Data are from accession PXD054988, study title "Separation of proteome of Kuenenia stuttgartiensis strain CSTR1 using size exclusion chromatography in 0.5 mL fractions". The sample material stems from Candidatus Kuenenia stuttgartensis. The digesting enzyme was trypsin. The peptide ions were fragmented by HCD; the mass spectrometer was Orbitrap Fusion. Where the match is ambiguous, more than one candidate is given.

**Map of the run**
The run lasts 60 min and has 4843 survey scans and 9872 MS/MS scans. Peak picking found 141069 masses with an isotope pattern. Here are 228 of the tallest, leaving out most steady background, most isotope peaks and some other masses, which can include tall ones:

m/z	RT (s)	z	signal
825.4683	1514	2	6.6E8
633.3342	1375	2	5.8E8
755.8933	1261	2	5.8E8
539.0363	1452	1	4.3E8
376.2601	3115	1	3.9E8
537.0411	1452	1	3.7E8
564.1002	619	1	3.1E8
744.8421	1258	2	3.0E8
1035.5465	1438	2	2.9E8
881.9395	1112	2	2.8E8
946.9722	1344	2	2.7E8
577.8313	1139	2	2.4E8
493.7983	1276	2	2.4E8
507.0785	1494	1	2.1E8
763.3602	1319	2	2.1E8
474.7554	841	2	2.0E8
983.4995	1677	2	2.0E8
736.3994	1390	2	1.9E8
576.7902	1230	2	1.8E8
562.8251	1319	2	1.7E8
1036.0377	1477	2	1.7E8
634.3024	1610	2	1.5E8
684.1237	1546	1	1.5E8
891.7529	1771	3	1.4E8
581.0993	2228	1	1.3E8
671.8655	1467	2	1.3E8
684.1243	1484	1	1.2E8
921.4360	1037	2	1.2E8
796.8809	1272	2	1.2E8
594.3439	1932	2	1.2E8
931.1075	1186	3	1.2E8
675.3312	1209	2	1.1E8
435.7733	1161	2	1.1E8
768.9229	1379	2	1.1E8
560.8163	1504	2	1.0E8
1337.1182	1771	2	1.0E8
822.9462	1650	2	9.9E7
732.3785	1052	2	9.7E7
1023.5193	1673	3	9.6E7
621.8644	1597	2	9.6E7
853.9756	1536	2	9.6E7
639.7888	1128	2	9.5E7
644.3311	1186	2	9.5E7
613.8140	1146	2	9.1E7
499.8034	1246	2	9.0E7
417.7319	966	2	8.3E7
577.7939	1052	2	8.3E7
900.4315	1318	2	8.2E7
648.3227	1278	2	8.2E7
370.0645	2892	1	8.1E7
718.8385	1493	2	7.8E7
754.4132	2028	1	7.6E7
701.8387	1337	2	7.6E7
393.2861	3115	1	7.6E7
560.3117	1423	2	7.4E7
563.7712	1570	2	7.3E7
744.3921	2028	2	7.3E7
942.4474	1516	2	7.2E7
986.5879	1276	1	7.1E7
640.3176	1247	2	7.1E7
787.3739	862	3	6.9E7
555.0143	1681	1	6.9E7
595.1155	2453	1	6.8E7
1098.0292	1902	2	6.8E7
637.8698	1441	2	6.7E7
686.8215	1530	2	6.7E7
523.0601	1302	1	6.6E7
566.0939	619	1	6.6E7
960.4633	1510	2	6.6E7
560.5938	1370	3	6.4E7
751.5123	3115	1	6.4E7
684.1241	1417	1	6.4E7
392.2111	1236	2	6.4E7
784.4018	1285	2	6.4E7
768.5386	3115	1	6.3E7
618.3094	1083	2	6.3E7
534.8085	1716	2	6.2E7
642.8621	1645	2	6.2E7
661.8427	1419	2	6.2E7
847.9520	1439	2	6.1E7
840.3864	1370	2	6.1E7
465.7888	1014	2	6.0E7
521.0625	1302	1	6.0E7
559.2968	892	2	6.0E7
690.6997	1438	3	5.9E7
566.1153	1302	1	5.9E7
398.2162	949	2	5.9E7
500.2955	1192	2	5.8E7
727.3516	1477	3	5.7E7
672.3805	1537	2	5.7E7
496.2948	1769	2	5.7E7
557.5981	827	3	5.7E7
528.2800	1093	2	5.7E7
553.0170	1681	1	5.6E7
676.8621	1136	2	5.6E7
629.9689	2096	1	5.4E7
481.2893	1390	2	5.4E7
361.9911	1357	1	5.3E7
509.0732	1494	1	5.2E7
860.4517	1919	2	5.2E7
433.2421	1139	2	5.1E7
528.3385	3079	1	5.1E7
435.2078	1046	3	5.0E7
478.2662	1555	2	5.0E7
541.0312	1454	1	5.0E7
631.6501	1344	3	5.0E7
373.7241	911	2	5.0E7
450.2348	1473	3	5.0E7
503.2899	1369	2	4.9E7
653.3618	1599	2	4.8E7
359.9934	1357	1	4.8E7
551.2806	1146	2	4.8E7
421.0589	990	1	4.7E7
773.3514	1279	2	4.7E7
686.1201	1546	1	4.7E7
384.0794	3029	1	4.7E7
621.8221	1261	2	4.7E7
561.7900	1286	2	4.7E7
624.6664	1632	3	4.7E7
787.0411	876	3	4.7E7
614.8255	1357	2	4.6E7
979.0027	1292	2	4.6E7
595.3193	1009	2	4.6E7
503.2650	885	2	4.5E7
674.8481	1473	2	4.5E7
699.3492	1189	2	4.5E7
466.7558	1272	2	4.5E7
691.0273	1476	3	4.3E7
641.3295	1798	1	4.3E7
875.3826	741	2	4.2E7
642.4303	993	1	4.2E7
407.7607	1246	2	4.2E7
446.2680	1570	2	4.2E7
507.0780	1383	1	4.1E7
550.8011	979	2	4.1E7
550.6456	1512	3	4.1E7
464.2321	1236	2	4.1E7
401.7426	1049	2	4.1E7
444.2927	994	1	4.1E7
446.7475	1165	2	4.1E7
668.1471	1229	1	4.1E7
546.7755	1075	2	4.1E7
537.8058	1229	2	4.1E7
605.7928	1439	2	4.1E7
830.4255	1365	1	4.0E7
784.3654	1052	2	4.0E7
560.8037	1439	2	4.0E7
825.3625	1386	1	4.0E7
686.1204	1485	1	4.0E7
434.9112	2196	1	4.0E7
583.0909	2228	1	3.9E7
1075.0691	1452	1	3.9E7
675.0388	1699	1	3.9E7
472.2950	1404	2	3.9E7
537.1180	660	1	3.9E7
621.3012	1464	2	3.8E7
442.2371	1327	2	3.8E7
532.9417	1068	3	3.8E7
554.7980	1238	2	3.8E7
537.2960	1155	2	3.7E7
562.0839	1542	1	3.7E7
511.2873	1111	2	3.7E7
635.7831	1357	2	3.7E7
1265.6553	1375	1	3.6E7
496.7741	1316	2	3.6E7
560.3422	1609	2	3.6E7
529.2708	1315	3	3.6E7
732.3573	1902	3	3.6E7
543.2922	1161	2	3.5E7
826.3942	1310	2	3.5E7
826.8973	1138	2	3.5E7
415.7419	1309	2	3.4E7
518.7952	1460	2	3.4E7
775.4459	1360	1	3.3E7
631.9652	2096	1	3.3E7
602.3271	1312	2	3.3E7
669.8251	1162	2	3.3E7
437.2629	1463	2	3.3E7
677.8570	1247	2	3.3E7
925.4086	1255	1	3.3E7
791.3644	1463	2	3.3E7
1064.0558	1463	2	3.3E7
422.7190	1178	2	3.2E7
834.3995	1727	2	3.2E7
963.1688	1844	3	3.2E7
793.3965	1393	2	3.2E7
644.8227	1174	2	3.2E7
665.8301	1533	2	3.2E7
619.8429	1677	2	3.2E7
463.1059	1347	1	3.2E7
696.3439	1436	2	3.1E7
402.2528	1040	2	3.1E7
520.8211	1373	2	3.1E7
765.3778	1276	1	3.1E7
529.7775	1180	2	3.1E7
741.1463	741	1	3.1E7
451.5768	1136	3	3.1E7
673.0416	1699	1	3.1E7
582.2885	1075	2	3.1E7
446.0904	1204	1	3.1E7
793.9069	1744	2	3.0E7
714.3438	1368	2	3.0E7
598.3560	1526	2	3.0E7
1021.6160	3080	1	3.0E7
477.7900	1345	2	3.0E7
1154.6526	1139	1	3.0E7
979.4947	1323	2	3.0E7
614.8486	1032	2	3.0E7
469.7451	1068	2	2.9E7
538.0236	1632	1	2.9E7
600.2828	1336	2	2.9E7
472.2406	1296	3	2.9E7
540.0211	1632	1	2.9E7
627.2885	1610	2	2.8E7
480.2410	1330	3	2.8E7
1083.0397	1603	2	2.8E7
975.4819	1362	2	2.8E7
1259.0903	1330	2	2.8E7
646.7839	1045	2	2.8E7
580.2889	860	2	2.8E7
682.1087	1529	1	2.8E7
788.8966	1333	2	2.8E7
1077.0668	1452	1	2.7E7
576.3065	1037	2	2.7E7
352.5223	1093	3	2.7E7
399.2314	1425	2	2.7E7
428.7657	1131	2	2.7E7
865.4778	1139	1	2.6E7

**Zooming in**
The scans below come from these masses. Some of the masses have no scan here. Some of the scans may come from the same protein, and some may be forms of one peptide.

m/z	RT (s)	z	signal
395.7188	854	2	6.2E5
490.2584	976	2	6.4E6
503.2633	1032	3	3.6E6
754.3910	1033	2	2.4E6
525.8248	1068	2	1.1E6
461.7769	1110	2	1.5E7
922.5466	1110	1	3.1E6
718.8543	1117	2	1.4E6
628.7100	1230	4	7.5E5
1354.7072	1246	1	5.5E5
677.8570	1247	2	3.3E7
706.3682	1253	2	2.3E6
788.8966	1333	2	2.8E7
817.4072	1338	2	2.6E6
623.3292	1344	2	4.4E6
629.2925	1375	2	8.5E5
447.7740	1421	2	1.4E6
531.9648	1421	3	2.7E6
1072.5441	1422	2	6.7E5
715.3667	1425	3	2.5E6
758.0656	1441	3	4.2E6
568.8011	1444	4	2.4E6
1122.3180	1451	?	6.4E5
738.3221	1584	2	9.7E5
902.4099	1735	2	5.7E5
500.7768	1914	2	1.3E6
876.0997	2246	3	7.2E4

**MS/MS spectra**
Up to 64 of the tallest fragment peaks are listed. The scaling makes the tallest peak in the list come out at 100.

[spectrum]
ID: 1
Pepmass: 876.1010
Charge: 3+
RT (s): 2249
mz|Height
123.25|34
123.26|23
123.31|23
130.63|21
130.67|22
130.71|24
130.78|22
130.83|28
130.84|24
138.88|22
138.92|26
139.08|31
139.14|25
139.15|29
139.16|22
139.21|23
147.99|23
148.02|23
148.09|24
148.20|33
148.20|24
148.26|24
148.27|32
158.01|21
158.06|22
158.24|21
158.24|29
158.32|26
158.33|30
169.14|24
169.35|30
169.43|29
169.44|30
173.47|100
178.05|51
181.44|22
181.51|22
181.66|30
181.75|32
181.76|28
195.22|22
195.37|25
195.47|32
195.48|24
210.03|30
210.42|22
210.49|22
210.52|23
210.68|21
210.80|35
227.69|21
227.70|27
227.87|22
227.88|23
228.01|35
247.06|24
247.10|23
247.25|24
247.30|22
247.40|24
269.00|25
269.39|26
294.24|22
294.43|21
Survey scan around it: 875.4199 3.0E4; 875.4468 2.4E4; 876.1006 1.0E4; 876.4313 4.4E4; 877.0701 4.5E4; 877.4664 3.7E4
Assignments: no ion series assigned
Candidate sequences: no confident match

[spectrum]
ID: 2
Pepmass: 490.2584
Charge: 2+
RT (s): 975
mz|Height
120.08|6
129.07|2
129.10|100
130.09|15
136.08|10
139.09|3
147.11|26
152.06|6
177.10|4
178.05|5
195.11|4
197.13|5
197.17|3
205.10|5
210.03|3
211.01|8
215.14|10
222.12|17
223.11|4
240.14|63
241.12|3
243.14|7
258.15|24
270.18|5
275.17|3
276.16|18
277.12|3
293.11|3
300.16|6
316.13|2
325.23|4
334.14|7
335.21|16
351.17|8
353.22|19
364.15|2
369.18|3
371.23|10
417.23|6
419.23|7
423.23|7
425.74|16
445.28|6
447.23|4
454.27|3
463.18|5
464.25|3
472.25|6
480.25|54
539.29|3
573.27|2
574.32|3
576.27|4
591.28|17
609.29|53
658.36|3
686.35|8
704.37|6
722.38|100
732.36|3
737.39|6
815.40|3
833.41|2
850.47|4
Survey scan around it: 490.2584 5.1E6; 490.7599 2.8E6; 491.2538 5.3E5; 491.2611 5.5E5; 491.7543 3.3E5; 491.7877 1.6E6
Assignments:
mz,ion
147.11,y1
276.16,y2
423.23,y3
480.25,y4
609.29,y5
722.38,y6
850.47,y7
425.74,y7++
258.15,b2
371.23,b3
704.37,b6
833.41,b7
129.10,y1-H2O
130.09,y1-NH3
591.28,y5-H2O
417.23,y7-NH3++
240.14,b2-H2O
241.12,b2-NH3
353.22,b3-H2O
539.29,b5-H2O
686.35,b6-H2O
815.40,b7-H2O
177.10,internal GF-CO
205.10,internal GF
215.14,internal LE-CO
243.14,internal LE
277.12,internal FE
300.16,internal LEG
316.13,internal EGF-H2O
334.14,internal EGF
447.23,internal LEGF
463.18,internal EGFE
120.08,F immonium
Candidate sequences:
#1 EKLEGFEK (confidence 99%)
From: Putative (Tetraheme) protein (KsCSTR_07920, A0A6G7GL72, Kuenenia stuttgartiensis)

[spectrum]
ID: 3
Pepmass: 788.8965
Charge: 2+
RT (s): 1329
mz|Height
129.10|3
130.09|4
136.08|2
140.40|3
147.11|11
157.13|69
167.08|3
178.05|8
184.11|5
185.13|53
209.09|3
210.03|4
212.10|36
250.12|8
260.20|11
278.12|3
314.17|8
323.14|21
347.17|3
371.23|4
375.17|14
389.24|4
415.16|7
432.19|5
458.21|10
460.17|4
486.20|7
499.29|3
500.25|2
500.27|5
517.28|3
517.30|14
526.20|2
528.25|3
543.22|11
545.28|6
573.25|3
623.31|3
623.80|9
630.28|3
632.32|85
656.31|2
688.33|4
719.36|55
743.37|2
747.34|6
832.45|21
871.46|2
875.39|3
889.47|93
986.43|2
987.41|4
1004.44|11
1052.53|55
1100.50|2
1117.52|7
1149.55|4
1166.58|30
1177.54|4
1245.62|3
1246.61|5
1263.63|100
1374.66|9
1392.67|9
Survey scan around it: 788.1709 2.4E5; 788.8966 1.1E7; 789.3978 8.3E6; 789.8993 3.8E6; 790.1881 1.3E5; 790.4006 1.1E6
Assignments:
mz,ion
147.11,y1
260.20,y2
389.24,y3
517.30,y4
719.36,y6
832.45,y7
889.47,y8
1052.53,y9
1166.58,y10
1263.63,y11
1392.67,y12
185.13,b2
314.17,b3
688.33,b6
129.10,y1-H2O
130.09,y1-NH3
371.23,y3-H2O
499.29,y4-H2O
500.27,y4-NH3
871.46,y8-H2O
1149.55,y10-NH3
1245.62,y11-H2O
1246.61,y11-NH3
623.31,y11-H2O++
623.80,y11-NH3++
1374.66,y12-H2O
157.13,a2
184.11,internal PN-CO
212.10,internal PN
250.12,internal NY-CO
278.12,internal NY
375.17,internal PNY
432.19,internal PNYG
460.17,internal SDQE
545.28,internal PNYGL
136.08,Y immonium
Candidate sequences:
#1 AIEPNYGLSDQEIK (confidence 99%)
From: Putative (Tetraheme) protein (KsCSTR_07920, A0A6G7GL72, Kuenenia stuttgartiensis)

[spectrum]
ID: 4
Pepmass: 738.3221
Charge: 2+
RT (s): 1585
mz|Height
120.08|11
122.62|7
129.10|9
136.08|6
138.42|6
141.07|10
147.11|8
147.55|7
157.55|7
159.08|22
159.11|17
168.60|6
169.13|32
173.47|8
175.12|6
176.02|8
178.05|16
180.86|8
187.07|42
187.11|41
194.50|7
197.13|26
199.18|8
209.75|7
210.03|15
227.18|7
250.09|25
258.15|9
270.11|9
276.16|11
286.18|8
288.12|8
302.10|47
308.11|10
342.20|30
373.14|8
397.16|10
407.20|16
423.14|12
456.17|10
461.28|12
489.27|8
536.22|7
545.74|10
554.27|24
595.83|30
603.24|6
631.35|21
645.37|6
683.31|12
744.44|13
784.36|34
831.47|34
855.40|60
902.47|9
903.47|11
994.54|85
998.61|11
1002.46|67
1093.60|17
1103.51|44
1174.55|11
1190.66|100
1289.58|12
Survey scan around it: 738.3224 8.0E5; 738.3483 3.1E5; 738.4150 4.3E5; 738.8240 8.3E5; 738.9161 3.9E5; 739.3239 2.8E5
Assignments:
mz,ion
147.11,y1
276.16,y2
407.20,y3
554.27,y4
683.31,y5
784.36,y6
855.40,y7
1002.46,y8
1103.51,y9
1174.55,y10
1289.58,y11
187.07,b2
302.10,b3
373.14,b4
129.10,y1-H2O
258.15,y2-H2O
456.17,b5-H2O
603.24,b6-H2O
159.08,a2
270.11,internal DAT-H2O
288.12,internal DAT
120.08,F immonium
Candidate sequences:
#1 GEDATFATEFMEK (confidence 99%)
From: Putative (Tetraheme) protein (KsCSTR_07920, A0A6G7GL72, Kuenenia stuttgartiensis)

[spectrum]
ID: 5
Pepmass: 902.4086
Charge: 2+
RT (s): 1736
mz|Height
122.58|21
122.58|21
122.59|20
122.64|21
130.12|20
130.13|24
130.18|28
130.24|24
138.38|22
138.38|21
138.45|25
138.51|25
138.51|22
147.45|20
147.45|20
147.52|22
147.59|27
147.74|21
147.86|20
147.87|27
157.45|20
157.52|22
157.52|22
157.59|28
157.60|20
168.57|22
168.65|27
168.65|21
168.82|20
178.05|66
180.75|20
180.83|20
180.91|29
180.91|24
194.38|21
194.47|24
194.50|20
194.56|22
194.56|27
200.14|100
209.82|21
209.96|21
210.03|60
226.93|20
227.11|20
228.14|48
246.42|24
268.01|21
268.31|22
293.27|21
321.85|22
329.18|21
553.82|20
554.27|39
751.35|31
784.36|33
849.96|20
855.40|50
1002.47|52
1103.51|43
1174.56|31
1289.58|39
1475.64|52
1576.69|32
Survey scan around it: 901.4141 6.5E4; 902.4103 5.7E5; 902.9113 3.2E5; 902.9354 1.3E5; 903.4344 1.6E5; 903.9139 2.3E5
Relative to scan 4, the neutral mass is about 328.17 Da heavier. Shared peaks include that scan's y4, y6, y7, y8, y9, y10 and y11.
Assignments:
mz,ion
554.27,y4
784.36,y6
855.40,y7
1002.47,y8
1103.51,y9
1174.56,y10
1289.58,y11
1475.64,y13
1576.69,y14
228.14,b2
329.18,b3
200.14,a2
Candidate sequences:
#1 NLTGEDATFATEFMEK (confidence 99%)
From: Putative (Tetraheme) protein (KsCSTR_07920, A0A6G7GL72, Kuenenia stuttgartiensis)

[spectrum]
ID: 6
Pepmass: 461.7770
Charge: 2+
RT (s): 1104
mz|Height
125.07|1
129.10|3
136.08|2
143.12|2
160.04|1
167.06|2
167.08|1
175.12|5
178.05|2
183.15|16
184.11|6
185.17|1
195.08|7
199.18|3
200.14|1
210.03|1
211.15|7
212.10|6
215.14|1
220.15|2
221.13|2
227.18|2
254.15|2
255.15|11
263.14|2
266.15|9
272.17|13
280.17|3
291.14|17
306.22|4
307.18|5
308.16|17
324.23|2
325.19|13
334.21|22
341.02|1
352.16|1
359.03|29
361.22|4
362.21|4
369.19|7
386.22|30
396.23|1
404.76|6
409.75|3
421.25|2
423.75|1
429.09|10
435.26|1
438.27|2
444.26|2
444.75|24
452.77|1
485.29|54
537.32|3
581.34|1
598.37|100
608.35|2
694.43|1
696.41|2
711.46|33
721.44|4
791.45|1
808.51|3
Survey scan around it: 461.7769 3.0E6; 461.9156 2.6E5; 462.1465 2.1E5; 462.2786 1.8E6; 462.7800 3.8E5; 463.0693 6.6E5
Assignments:
mz,ion
175.12,y1
272.17,y2
386.22,y3
485.29,y4
598.37,y5
711.46,y6
808.51,y7
404.76,y7++
212.10,b2
325.19,b3
438.27,b4
255.15,y2-NH3
369.19,y3-NH3
581.34,y5-NH3
694.43,y6-NH3
195.08,b2-NH3
307.18,b3-H2O
308.16,b3-NH3
421.25,b4-NH3
184.11,a2
452.77,parent-H2O++
183.15,internal PI-CO
199.18,internal IL-CO
211.15,internal PI
227.18,internal IL
324.23,internal PIL
Candidate sequences:
#1 NPILVNPR (confidence 99%)
From: Putative (Tetraheme) protein (KsCSTR_07920, A0A6G7GL72, Kuenenia stuttgartiensis)

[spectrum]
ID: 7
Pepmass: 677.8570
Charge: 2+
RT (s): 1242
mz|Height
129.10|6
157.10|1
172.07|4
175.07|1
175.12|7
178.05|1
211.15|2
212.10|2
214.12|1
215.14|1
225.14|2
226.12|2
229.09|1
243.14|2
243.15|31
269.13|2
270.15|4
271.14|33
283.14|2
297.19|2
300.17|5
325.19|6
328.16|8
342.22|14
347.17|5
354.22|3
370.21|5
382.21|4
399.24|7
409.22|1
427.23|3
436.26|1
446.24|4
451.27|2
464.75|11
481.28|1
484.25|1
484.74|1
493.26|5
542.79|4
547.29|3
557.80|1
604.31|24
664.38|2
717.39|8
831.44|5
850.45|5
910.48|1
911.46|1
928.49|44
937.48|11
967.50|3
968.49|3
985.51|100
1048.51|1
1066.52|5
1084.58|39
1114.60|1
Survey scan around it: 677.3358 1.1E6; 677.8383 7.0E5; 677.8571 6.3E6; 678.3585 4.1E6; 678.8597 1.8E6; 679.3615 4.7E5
Assignments:
mz,ion
175.12,y1
347.17,y3
446.24,y4
547.29,y5
604.31,y6
717.39,y7
831.44,y8
928.49,y9
464.75,y9++
985.51,y10
493.26,y10++
1084.58,y11
542.79,y11++
172.07,b3
271.14,b4
370.21,b5
427.23,b6
910.48,y9-H2O
911.46,y9-NH3
967.50,y10-H2O
968.49,y10-NH3
484.25,y10-H2O++
484.74,y10-NH3++
409.22,b6-H2O
243.15,a4
342.22,a5
399.24,a6
129.10,internal GV-CO
157.10,internal GV
212.10,internal PN
214.12,internal GGV
269.13,internal GPN
325.19,internal PNL
382.21,internal GPNL
Candidate sequences:
#1 GGGVVGPNLGTVGDR (confidence 99%)
From: Putative (Tetraheme) protein (KsCSTR_07920, A0A6G7GL72, Kuenenia stuttgartiensis)

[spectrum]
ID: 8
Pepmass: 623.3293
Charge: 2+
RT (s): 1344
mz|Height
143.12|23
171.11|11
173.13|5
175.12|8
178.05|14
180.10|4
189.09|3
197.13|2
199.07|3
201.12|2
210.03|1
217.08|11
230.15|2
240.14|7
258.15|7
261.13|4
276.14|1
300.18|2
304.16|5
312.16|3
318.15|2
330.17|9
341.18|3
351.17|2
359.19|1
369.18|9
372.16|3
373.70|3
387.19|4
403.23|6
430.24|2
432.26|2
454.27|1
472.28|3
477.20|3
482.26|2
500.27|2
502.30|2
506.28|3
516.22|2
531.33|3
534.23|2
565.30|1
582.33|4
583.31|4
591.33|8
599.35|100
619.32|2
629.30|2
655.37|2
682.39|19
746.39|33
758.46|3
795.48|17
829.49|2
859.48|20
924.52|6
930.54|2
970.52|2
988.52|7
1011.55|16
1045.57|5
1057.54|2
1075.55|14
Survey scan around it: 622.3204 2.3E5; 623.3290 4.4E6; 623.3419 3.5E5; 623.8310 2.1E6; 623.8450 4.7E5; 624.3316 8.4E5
Assignments:
mz,ion
175.12,y1
304.16,y2
403.23,y3
502.30,y4
599.35,y5
300.18,y5++
746.39,y6
373.70,y6++
859.48,y7
430.24,y7++
988.52,y8
1075.55,y9
171.11,b2
258.15,b3
387.19,b4
500.27,b5
582.33,y5-NH3
682.39,y6-CH4SO
795.48,y7-CH4SO
924.52,y8-CH4SO
1011.55,y9-CH4SO
1057.54,y9-H2O
240.14,b3-H2O
369.18,b4-H2O
482.26,b5-H2O
583.31,b6-CH4SO
629.30,b6-H2O
143.12,a2
230.15,a3
359.19,a4
472.28,a5
591.33,parent-CH4SO++
173.13,internal LS-CO
189.09,internal SE-CO
197.13,internal PV
199.07,internal SE-H2O
201.12,internal LS
217.08,internal SE
261.13,internal LM[+15.9949]
312.16,internal LSE-H2O
330.17,internal LSE
477.20,internal SELM[+15.9949]
Candidate sequences:
#1 GLSELM[+15.9949]PVVER (confidence 99%)
From: Putative (Tetraheme) protein (KsCSTR_07920, A0A6G7GL72, Kuenenia stuttgartiensis)

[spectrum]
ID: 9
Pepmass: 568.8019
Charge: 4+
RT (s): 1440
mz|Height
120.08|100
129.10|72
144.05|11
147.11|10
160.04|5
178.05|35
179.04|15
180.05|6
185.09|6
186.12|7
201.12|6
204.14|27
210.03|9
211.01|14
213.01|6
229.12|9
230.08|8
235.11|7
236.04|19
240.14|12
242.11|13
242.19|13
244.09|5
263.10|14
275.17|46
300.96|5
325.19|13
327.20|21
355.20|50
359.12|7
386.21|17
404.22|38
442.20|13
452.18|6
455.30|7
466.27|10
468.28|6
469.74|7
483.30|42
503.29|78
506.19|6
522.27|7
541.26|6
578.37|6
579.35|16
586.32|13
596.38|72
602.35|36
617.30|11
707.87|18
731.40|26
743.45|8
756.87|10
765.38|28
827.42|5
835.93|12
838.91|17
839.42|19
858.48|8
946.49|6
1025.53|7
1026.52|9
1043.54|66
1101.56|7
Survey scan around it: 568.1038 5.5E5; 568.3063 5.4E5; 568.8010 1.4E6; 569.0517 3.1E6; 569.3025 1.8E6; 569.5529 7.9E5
Assignments:
mz,ion
147.11,y1
204.14,y2
275.17,y3
404.22,y4
503.29,y5
602.35,y6
731.40,y7
946.49,y9
1043.54,y10
522.27,y10++
586.32,y11++
707.87,y13++
765.38,y14++
838.91,y15++
242.19,b2
483.30,b5
596.38,b6
743.45,b7
858.48,b8
1101.56,b10
835.93,b15++
129.10,y1-H2O
186.12,y2-H2O
386.21,y4-H2O
1025.53,y10-H2O
1026.52,y10-NH3
756.87,y14-NH3++
466.27,b5-NH3
578.37,b6-H2O
579.35,b6-NH3
827.42,b15-NH3++
455.30,a5
185.09,internal PS
201.12,internal EV-CO
229.12,internal EV
230.08,internal DN
235.11,internal FD-CO
242.11,internal PSG
244.09,internal NE
263.10,internal FD
355.20,internal EKP
359.12,internal DNE
442.20,internal PSQE
506.19,internal FDNE
541.26,internal PSQEV
617.30,internal PSGIFD
120.08,F immonium
839.42,y15++ M+1
Candidate sequences:
#1 KLPSGIFDNEKPSQEVVEAGK (confidence 99%)
From: Putative (Tetraheme) protein (KsCSTR_07920, A0A6G7GL72, Kuenenia stuttgartiensis)

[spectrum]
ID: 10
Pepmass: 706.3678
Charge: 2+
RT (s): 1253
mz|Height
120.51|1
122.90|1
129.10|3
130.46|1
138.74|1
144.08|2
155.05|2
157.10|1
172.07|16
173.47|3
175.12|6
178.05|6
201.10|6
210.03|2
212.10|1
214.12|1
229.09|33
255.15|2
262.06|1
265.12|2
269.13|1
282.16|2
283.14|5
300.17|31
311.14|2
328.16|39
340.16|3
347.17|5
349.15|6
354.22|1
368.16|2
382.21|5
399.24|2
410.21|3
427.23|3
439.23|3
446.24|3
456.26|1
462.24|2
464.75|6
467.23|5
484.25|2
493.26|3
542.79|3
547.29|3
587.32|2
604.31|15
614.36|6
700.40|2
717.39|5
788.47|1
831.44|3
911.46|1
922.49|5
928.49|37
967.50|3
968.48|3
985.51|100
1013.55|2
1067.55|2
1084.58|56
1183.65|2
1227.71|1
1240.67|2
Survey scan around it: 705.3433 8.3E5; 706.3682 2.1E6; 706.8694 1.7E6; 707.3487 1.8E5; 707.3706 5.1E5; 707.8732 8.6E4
Assignments:
mz,ion
175.12,y1
347.17,y3
446.24,y4
547.29,y5
604.31,y6
717.39,y7
831.44,y8
928.49,y9
464.75,y9++
985.51,y10
493.26,y10++
1084.58,y11
542.79,y11++
1183.65,y12
1240.67,y13
172.07,b2
229.09,b3
328.16,b4
427.23,b5
484.25,b6
911.46,y9-NH3
967.50,y10-H2O
968.48,y10-NH3
1067.55,y11-NH3
144.08,a2
201.10,a3
300.17,a4
399.24,a5
456.26,a6
129.10,internal GV-CO
157.10,internal GV
212.10,internal PN
214.12,internal GGV
269.13,internal GPN
382.21,internal GPNL
Candidate sequences:
#1 [+57.0215]-GGGVVGPNLGTVGDR (confidence 45%)
#2 anything else (confidence 55%)
From: Putative (Tetraheme) protein (KsCSTR_07920, A0A6G7GL72, Kuenenia stuttgartiensis), if the peptide is right

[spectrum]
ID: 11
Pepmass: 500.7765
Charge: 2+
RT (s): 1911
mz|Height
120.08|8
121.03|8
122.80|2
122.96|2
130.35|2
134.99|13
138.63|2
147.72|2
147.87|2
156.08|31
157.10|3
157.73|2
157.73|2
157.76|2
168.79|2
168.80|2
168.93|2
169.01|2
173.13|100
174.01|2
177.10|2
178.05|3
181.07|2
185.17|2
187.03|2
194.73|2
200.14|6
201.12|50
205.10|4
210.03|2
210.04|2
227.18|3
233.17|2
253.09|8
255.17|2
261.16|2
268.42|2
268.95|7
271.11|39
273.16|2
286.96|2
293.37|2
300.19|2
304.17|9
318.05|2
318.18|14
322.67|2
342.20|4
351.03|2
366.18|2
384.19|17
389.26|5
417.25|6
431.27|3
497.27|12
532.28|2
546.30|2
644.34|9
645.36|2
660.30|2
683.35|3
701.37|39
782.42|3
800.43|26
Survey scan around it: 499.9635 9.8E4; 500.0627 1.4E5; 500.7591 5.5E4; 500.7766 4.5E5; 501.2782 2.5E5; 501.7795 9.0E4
Assignments:
mz,ion
156.08,y1
271.11,y2
384.19,y3
497.27,y4
644.34,y5
322.67,y5++
701.37,y6
800.43,y7
201.12,b2
300.19,b3
253.09,y2-H2O
366.18,y3-H2O
683.35,y6-H2O
782.42,y7-H2O
173.13,a2
157.10,internal VG
177.10,internal GF-CO
205.10,internal GF
227.18,internal LI
233.17,internal FL-CO
261.16,internal FL
304.17,internal VGF
318.18,internal GFL
342.20,internal LID
417.25,internal LVGF
431.27,internal GFLI
120.08,F immonium
Candidate sequences:
#1 SLVGFLIDH (confidence 99%)
From: Putative (Tetraheme) protein (KsCSTR_07920, A0A6G7GL72, Kuenenia stuttgartiensis)

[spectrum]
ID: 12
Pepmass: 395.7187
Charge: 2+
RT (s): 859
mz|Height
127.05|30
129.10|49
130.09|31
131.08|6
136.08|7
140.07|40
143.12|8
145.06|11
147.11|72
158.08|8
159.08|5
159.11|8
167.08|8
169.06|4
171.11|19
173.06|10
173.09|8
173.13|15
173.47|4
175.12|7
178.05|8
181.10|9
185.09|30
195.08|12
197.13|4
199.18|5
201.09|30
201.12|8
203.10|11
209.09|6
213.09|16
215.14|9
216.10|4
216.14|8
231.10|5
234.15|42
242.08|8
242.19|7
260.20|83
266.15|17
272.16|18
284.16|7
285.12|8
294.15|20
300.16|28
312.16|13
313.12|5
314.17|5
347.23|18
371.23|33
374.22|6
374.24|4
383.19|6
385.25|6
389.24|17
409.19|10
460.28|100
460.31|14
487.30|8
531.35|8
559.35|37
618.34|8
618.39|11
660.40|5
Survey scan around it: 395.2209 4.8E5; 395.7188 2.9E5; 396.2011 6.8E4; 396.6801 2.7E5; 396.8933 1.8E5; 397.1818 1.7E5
Assignments:
mz,ion
147.11,y1
234.15,y2
347.23,y3
460.31,y4
531.35,y5
618.39,y6
173.06,b2
129.10,y1-H2O
130.09,y1-NH3
216.14,y2-H2O
242.08,b3-H2O
313.12,b4-H2O
145.06,a2
272.16,internal SAL
385.25,internal SALI
Candidate sequences:
#1 GDSALISK (confidence 99%)
From: Putative (Tetraheme) protein (KsCSTR_07920, A0A6G7GL72, Kuenenia stuttgartiensis)
Another precursor seems to contribute: ETVAEIK [z=2] - b2 231.10, y2 260.20, y3 389.24, y4 460.28, y5 559.35, y6 660.40

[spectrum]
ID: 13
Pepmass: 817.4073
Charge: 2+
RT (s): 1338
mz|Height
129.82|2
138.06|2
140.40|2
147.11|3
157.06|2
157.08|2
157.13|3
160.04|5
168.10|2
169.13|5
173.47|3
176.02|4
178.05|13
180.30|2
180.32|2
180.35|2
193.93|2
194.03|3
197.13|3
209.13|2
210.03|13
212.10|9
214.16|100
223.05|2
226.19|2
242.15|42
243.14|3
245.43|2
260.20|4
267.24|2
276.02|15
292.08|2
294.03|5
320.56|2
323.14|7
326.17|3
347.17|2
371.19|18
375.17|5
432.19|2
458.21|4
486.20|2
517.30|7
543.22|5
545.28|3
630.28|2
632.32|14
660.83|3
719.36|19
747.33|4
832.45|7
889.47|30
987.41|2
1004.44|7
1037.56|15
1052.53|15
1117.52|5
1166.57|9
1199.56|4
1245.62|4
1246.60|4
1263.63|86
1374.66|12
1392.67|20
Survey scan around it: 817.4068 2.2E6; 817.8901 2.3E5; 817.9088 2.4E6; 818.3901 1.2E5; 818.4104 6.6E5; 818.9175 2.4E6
Compared with scan 3, the neutral mass is about 57.02 Da heavier. Shared peaks include scan 3's y4, y6, y7, y8, y9, y10, y11 and y12. Shifted by that mass: that scan's b2 to 242.15, b3 to 371.19.
Assignments:
mz,ion
147.11,y1
260.20,y2
517.30,y4
719.36,y6
832.45,y7
889.47,y8
1052.53,y9
1166.57,y10
1263.63,y11
1392.67,y12
242.15,b2
371.19,b3
1117.52,b10
1245.62,y11-H2O
1246.60,y11-NH3
1374.66,y12-H2O
214.16,a2
212.10,internal PN
243.14,internal IE
375.17,internal PNY
432.19,internal PNYG
545.28,internal PNYGL
Candidate sequences:
#1 [+57.0215]-AIEPNYGLSDQEIK (confidence 70%)
#2 anything else (confidence 30%)
From: Putative (Tetraheme) protein (KsCSTR_07920, A0A6G7GL72, Kuenenia stuttgartiensis), if the peptide is right

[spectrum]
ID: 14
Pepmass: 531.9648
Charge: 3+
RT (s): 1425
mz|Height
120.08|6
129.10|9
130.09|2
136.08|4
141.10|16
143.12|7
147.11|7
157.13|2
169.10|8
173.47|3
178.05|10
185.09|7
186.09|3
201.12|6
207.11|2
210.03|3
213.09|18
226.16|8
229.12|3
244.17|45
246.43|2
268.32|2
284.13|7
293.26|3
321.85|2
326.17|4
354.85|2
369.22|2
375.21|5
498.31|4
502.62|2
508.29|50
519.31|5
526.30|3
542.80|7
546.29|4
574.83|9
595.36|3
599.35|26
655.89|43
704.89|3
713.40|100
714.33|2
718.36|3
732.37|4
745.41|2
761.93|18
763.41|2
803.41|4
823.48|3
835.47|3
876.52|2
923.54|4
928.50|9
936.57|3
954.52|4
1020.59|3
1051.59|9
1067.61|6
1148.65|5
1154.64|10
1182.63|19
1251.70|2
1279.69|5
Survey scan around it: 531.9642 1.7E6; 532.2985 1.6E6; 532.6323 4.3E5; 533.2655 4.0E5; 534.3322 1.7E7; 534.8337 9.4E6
Assignments:
mz,ion
147.11,y1
244.17,y2
375.21,y3
718.36,y6
928.50,y8
542.80,y9++
599.35,y10++
655.89,y11++
713.40,y12++
761.93,y13++
508.29,y13+++
169.10,b2
284.13,b3
129.10,y1-H2O
130.09,y1-NH3
226.16,y2-H2O
704.89,y12-NH3++
141.10,a2
185.09,internal PD-CO
201.12,internal LS
213.09,internal PD
229.12,internal DI
326.17,internal PDI
498.31,internal DIIR
595.36,internal PDIIR
Candidate sequences:
#1 APDIIRPLSQQMPK (confidence 99%)
From: Putative (Tetraheme) protein (KsCSTR_07920, A0A6G7GL72, Kuenenia stuttgartiensis)

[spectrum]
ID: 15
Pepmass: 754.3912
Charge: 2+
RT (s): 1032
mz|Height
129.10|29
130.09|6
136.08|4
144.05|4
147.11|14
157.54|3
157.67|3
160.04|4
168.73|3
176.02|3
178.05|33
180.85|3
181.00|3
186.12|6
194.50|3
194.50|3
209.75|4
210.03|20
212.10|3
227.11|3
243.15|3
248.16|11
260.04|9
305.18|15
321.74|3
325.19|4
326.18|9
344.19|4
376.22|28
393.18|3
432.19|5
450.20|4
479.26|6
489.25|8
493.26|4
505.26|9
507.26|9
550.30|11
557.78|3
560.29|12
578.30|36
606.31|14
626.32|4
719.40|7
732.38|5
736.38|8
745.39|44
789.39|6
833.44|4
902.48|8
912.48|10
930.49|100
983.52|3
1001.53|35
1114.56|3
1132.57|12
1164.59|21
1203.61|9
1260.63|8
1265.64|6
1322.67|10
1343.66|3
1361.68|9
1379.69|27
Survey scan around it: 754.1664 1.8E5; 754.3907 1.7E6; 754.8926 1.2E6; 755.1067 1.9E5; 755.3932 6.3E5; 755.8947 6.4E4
Assignments:
mz,ion
147.11,y1
248.16,y2
305.18,y3
376.22,y4
505.26,y5
606.31,y6
719.40,y7
833.44,y8
930.49,y9
1001.53,y10
1164.59,y11
1265.64,y12
1322.67,y13
1379.69,y14
186.12,b2
243.15,b3
344.19,b4
507.26,b5
578.30,b6
789.39,b8
902.48,b9
1132.57,b11
1203.61,b12
1260.63,b13
1361.68,b14
129.10,y1-H2O
130.09,y1-NH3
912.48,y9-H2O
983.52,y10-H2O
326.18,b4-H2O
489.25,b5-H2O
560.29,b6-H2O
493.26,b10-H2O++
1114.56,b11-H2O
557.78,b11-H2O++
1343.66,b14-H2O
479.26,a5
550.30,a6
745.39,parent-H2O++
212.10,internal PN
325.19,internal PNL
393.18,internal GTYA
626.32,internal PNLTEA
136.08,Y immonium
Candidate sequences:
#1 KGGTYAPNLTEAGTK (confidence 99%)
From: Putative (Tetraheme) protein (KsCSTR_07920, A0A6G7GL72, Kuenenia stuttgartiensis)

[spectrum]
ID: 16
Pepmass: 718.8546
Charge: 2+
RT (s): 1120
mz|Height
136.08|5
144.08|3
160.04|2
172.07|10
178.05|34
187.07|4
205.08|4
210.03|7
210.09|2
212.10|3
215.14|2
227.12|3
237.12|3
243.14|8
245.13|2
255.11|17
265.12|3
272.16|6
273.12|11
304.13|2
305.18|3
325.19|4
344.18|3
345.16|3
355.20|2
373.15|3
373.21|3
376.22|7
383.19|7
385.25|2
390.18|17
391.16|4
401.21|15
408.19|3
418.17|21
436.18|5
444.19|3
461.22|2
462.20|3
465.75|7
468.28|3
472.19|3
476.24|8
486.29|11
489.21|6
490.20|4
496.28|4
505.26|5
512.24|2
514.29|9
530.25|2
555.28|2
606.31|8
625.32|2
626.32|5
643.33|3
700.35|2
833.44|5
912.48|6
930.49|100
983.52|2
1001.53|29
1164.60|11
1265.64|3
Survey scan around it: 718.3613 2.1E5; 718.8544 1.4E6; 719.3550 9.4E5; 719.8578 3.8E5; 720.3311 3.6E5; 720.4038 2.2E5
Relative to scan 15, the neutral mass is about 71.07 Da lighter. The peaks in common include scan 15's y4, y5, y6, y8, y9, y10, y11 and y12. Moved by the same mass: that scan's b3 to 172.07 (b2 here), b4 to 273.12 (b3 here), b5 to 436.18 (b4 here).
Assignments:
mz,ion
305.18,y3
376.22,y4
505.26,y5
606.31,y6
833.44,y8
930.49,y9
465.75,y9++
1001.53,y10
1164.60,y11
1265.64,y12
172.07,b2
273.12,b3
436.18,b4
912.48,y9-H2O
983.52,y10-H2O
255.11,b3-H2O
418.17,b4-H2O
489.21,b5-H2O
144.08,a2
245.13,a3
408.19,a4
212.10,internal PN
215.14,internal LT
237.12,internal TY-CO
265.12,internal TY
325.19,internal PNL
344.18,internal LTE
555.28,internal PNLTE
626.32,internal PNLTEA
136.08,Y immonium
Candidate sequences:
#1 [+57.0215]-GGTYAPNLTEAGTK (confidence 55%)
#2 anything else (confidence 45%)
From: Putative (Tetraheme) protein (KsCSTR_07920, A0A6G7GL72, Kuenenia stuttgartiensis), if the peptide is right

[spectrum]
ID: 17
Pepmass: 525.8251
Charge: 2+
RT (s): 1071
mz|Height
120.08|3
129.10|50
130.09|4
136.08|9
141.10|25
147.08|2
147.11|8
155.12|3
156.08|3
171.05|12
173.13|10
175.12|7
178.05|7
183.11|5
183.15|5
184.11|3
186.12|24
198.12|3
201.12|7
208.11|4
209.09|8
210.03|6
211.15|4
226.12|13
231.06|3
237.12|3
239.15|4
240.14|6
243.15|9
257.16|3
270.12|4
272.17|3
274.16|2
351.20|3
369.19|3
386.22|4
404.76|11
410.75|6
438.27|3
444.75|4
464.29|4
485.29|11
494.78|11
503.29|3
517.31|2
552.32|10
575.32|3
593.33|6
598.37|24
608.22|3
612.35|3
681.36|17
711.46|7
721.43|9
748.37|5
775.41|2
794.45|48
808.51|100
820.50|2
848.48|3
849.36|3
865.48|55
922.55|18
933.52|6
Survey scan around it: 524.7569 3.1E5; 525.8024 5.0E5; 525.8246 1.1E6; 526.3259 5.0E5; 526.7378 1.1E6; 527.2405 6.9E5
Against scan 6, the neutral mass is about 128.10 Da heavier. Recurring here: scan 6's y1, y2, y3, y4, y5, y6, y7 and y7++.
Assignments:
mz,ion
175.12,y1
272.17,y2
386.22,y3
485.29,y4
598.37,y5
711.46,y6
808.51,y7
404.76,y7++
922.55,y8
243.15,b2
369.19,y3-NH3
226.12,b2-NH3
517.31,parent-NH3++
438.27,internal NPIL
Candidate sequences:
#1 KNPILVNPR (confidence 99%)
From: Putative (Tetraheme) protein (KsCSTR_07920, A0A6G7GL72, Kuenenia stuttgartiensis)

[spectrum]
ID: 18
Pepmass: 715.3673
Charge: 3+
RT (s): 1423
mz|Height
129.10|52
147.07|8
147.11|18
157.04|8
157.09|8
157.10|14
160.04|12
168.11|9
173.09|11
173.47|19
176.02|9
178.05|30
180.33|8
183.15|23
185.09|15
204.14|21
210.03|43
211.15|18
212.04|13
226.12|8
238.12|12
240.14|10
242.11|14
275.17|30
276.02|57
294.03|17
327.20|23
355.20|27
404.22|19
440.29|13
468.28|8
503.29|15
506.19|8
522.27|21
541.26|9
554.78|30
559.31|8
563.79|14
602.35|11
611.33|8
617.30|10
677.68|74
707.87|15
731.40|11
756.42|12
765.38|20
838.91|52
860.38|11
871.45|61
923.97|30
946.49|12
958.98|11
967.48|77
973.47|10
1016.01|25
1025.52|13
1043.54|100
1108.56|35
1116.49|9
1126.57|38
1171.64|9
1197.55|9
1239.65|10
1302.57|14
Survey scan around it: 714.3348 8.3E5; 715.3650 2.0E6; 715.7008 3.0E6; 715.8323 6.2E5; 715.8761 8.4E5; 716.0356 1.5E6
Compared with scan 9, the neutral mass is about 128.10 Da lighter. Recurring here: scan 9's y6, y7, y9, y10, y10++, y13++, y14++ and y15++. Shifted by that mass: scan 9's b5 to 355.20 (b4 here), b6 to 468.28 (b5 here), b10 to 973.47 (b9 here).
Assignments:
mz,ion
147.11,y1
204.14,y2
275.17,y3
404.22,y4
503.29,y5
602.35,y6
731.40,y7
946.49,y9
1043.54,y10
522.27,y10++
1171.64,y11
707.87,y13++
765.38,y14++
838.91,y15++
923.97,y17++
967.48,y18++
1016.01,y19++
677.68,y19+++
211.15,b2
355.20,b4
468.28,b5
973.47,b9
129.10,y1-H2O
1025.52,y10-H2O
958.98,y18-NH3++
183.15,a2
327.20,a4
440.29,a5
157.10,internal PS-CO
185.09,internal PS
242.11,internal PSG
506.19,internal FDNE
541.26,internal PSQEV
617.30,internal PSGIFD
Candidate sequences:
#1 LPSGIFDNEKPSQEVVEAGK (confidence 99%)
From: Putative (Tetraheme) protein (KsCSTR_07920, A0A6G7GL72, Kuenenia stuttgartiensis)

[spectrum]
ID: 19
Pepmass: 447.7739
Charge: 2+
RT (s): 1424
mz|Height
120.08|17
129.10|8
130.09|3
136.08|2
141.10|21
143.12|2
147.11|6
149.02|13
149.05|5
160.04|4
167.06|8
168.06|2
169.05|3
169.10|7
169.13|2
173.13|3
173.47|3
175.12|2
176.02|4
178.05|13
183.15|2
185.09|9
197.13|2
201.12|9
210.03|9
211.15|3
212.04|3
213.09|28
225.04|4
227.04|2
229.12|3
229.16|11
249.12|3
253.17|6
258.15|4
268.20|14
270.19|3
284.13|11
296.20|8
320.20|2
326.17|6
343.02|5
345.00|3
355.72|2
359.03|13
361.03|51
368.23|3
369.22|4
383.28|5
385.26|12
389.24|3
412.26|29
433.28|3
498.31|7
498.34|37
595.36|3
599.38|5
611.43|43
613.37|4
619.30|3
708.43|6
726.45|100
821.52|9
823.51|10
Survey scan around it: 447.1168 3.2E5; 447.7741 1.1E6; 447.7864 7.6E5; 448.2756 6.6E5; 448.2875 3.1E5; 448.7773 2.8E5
Against scan 14, this peptide measures about 699.34 Da lighter. The two peak together, so the shorter may have broken off the longer in the ion source. Recurring here: scan 14's b2 and b3. Moved by the same mass, divided by the ion's charge: scan 14's y8 to 229.16 (y2 here), y13++ to 412.26 (y7++ here).
Assignments:
mz,ion
229.16,y2
385.26,y3
498.34,y4
611.43,y5
726.45,y6
823.51,y7
412.26,y7++
169.10,b2
284.13,b3
211.15,y2-H2O
368.23,y3-NH3
141.10,a2
185.09,internal PD-CO
201.12,internal DI-CO
213.09,internal PD
229.12,internal DI
270.19,internal IR
326.17,internal PDI
383.28,internal IIR
498.31,internal DIIR
595.36,internal PDIIR
Candidate sequences:
#1 APDIIRPL (confidence 99%)
From: Putative (Tetraheme) protein (KsCSTR_07920, A0A6G7GL72, Kuenenia stuttgartiensis)

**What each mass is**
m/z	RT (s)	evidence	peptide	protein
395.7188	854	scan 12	GDSALISK	Putative (Tetraheme) protein (A0A6G7GL72)
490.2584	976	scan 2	EKLEGFEK	Putative (Tetraheme) protein (A0A6G7GL72)
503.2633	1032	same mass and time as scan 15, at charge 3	KGGTYAPNLTEAGTK	Putative (Tetraheme) protein (A0A6G7GL72)
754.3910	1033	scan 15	KGGTYAPNLTEAGTK	Putative (Tetraheme) protein (A0A6G7GL72)
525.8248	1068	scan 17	KNPILVNPR	Putative (Tetraheme) protein (A0A6G7GL72)
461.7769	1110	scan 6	NPILVNPR	Putative (Tetraheme) protein (A0A6G7GL72)
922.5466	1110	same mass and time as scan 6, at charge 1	NPILVNPR	Putative (Tetraheme) protein (A0A6G7GL72)
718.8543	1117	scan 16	[+57.0215]-GGTYAPNLTEAGTK (uncertain)	Putative (Tetraheme) protein (A0A6G7GL72), if the peptide is right
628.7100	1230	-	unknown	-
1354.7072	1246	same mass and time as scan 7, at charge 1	GGGVVGPNLGTVGDR	Putative (Tetraheme) protein (A0A6G7GL72)
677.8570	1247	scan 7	GGGVVGPNLGTVGDR	Putative (Tetraheme) protein (A0A6G7GL72)
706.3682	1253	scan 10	[+57.0215]-GGGVVGPNLGTVGDR (only a guess)	Putative (Tetraheme) protein (A0A6G7GL72), if the peptide is right
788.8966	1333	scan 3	AIEPNYGLSDQEIK	Putative (Tetraheme) protein (A0A6G7GL72)
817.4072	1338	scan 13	[+57.0215]-AIEPNYGLSDQEIK (uncertain)	Putative (Tetraheme) protein (A0A6G7GL72), if the peptide is right
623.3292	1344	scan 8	GLSELM[+15.9949]PVVER	Putative (Tetraheme) protein (A0A6G7GL72)
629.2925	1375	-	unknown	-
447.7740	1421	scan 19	APDIIRPL	Putative (Tetraheme) protein (A0A6G7GL72)
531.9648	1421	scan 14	APDIIRPLSQQMPK	Putative (Tetraheme) protein (A0A6G7GL72)
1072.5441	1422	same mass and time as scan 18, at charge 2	LPSGIFDNEKPSQEVVEAGK	Putative (Tetraheme) protein (A0A6G7GL72)
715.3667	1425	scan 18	LPSGIFDNEKPSQEVVEAGK	Putative (Tetraheme) protein (A0A6G7GL72)
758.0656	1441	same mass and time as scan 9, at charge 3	KLPSGIFDNEKPSQEVVEAGK	Putative (Tetraheme) protein (A0A6G7GL72)
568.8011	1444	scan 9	KLPSGIFDNEKPSQEVVEAGK	Putative (Tetraheme) protein (A0A6G7GL72)
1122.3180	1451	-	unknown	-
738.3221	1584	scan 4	GEDATFATEFMEK	Putative (Tetraheme) protein (A0A6G7GL72)
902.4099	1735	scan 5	NLTGEDATFATEFMEK	Putative (Tetraheme) protein (A0A6G7GL72)
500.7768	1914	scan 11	SLVGFLIDH	Putative (Tetraheme) protein (A0A6G7GL72)
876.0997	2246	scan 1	unknown	-

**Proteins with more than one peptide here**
- Scans 2, 3, 4, 5, 6, 7, 8, 9, 11, 12, 14, 15, 17, 18 and 19: 15 peptides of Putative (Tetraheme) protein (KsCSTR_07920, A0A6G7GL72, Kuenenia stuttgartiensis). These scans cover residues 276-283, 301-311, 314-321, 337-351, 363-376, 378-393, 399-419, 437-451 and 462-493 of its 500 residues. Scans 10, 13 and 16 may belong here too.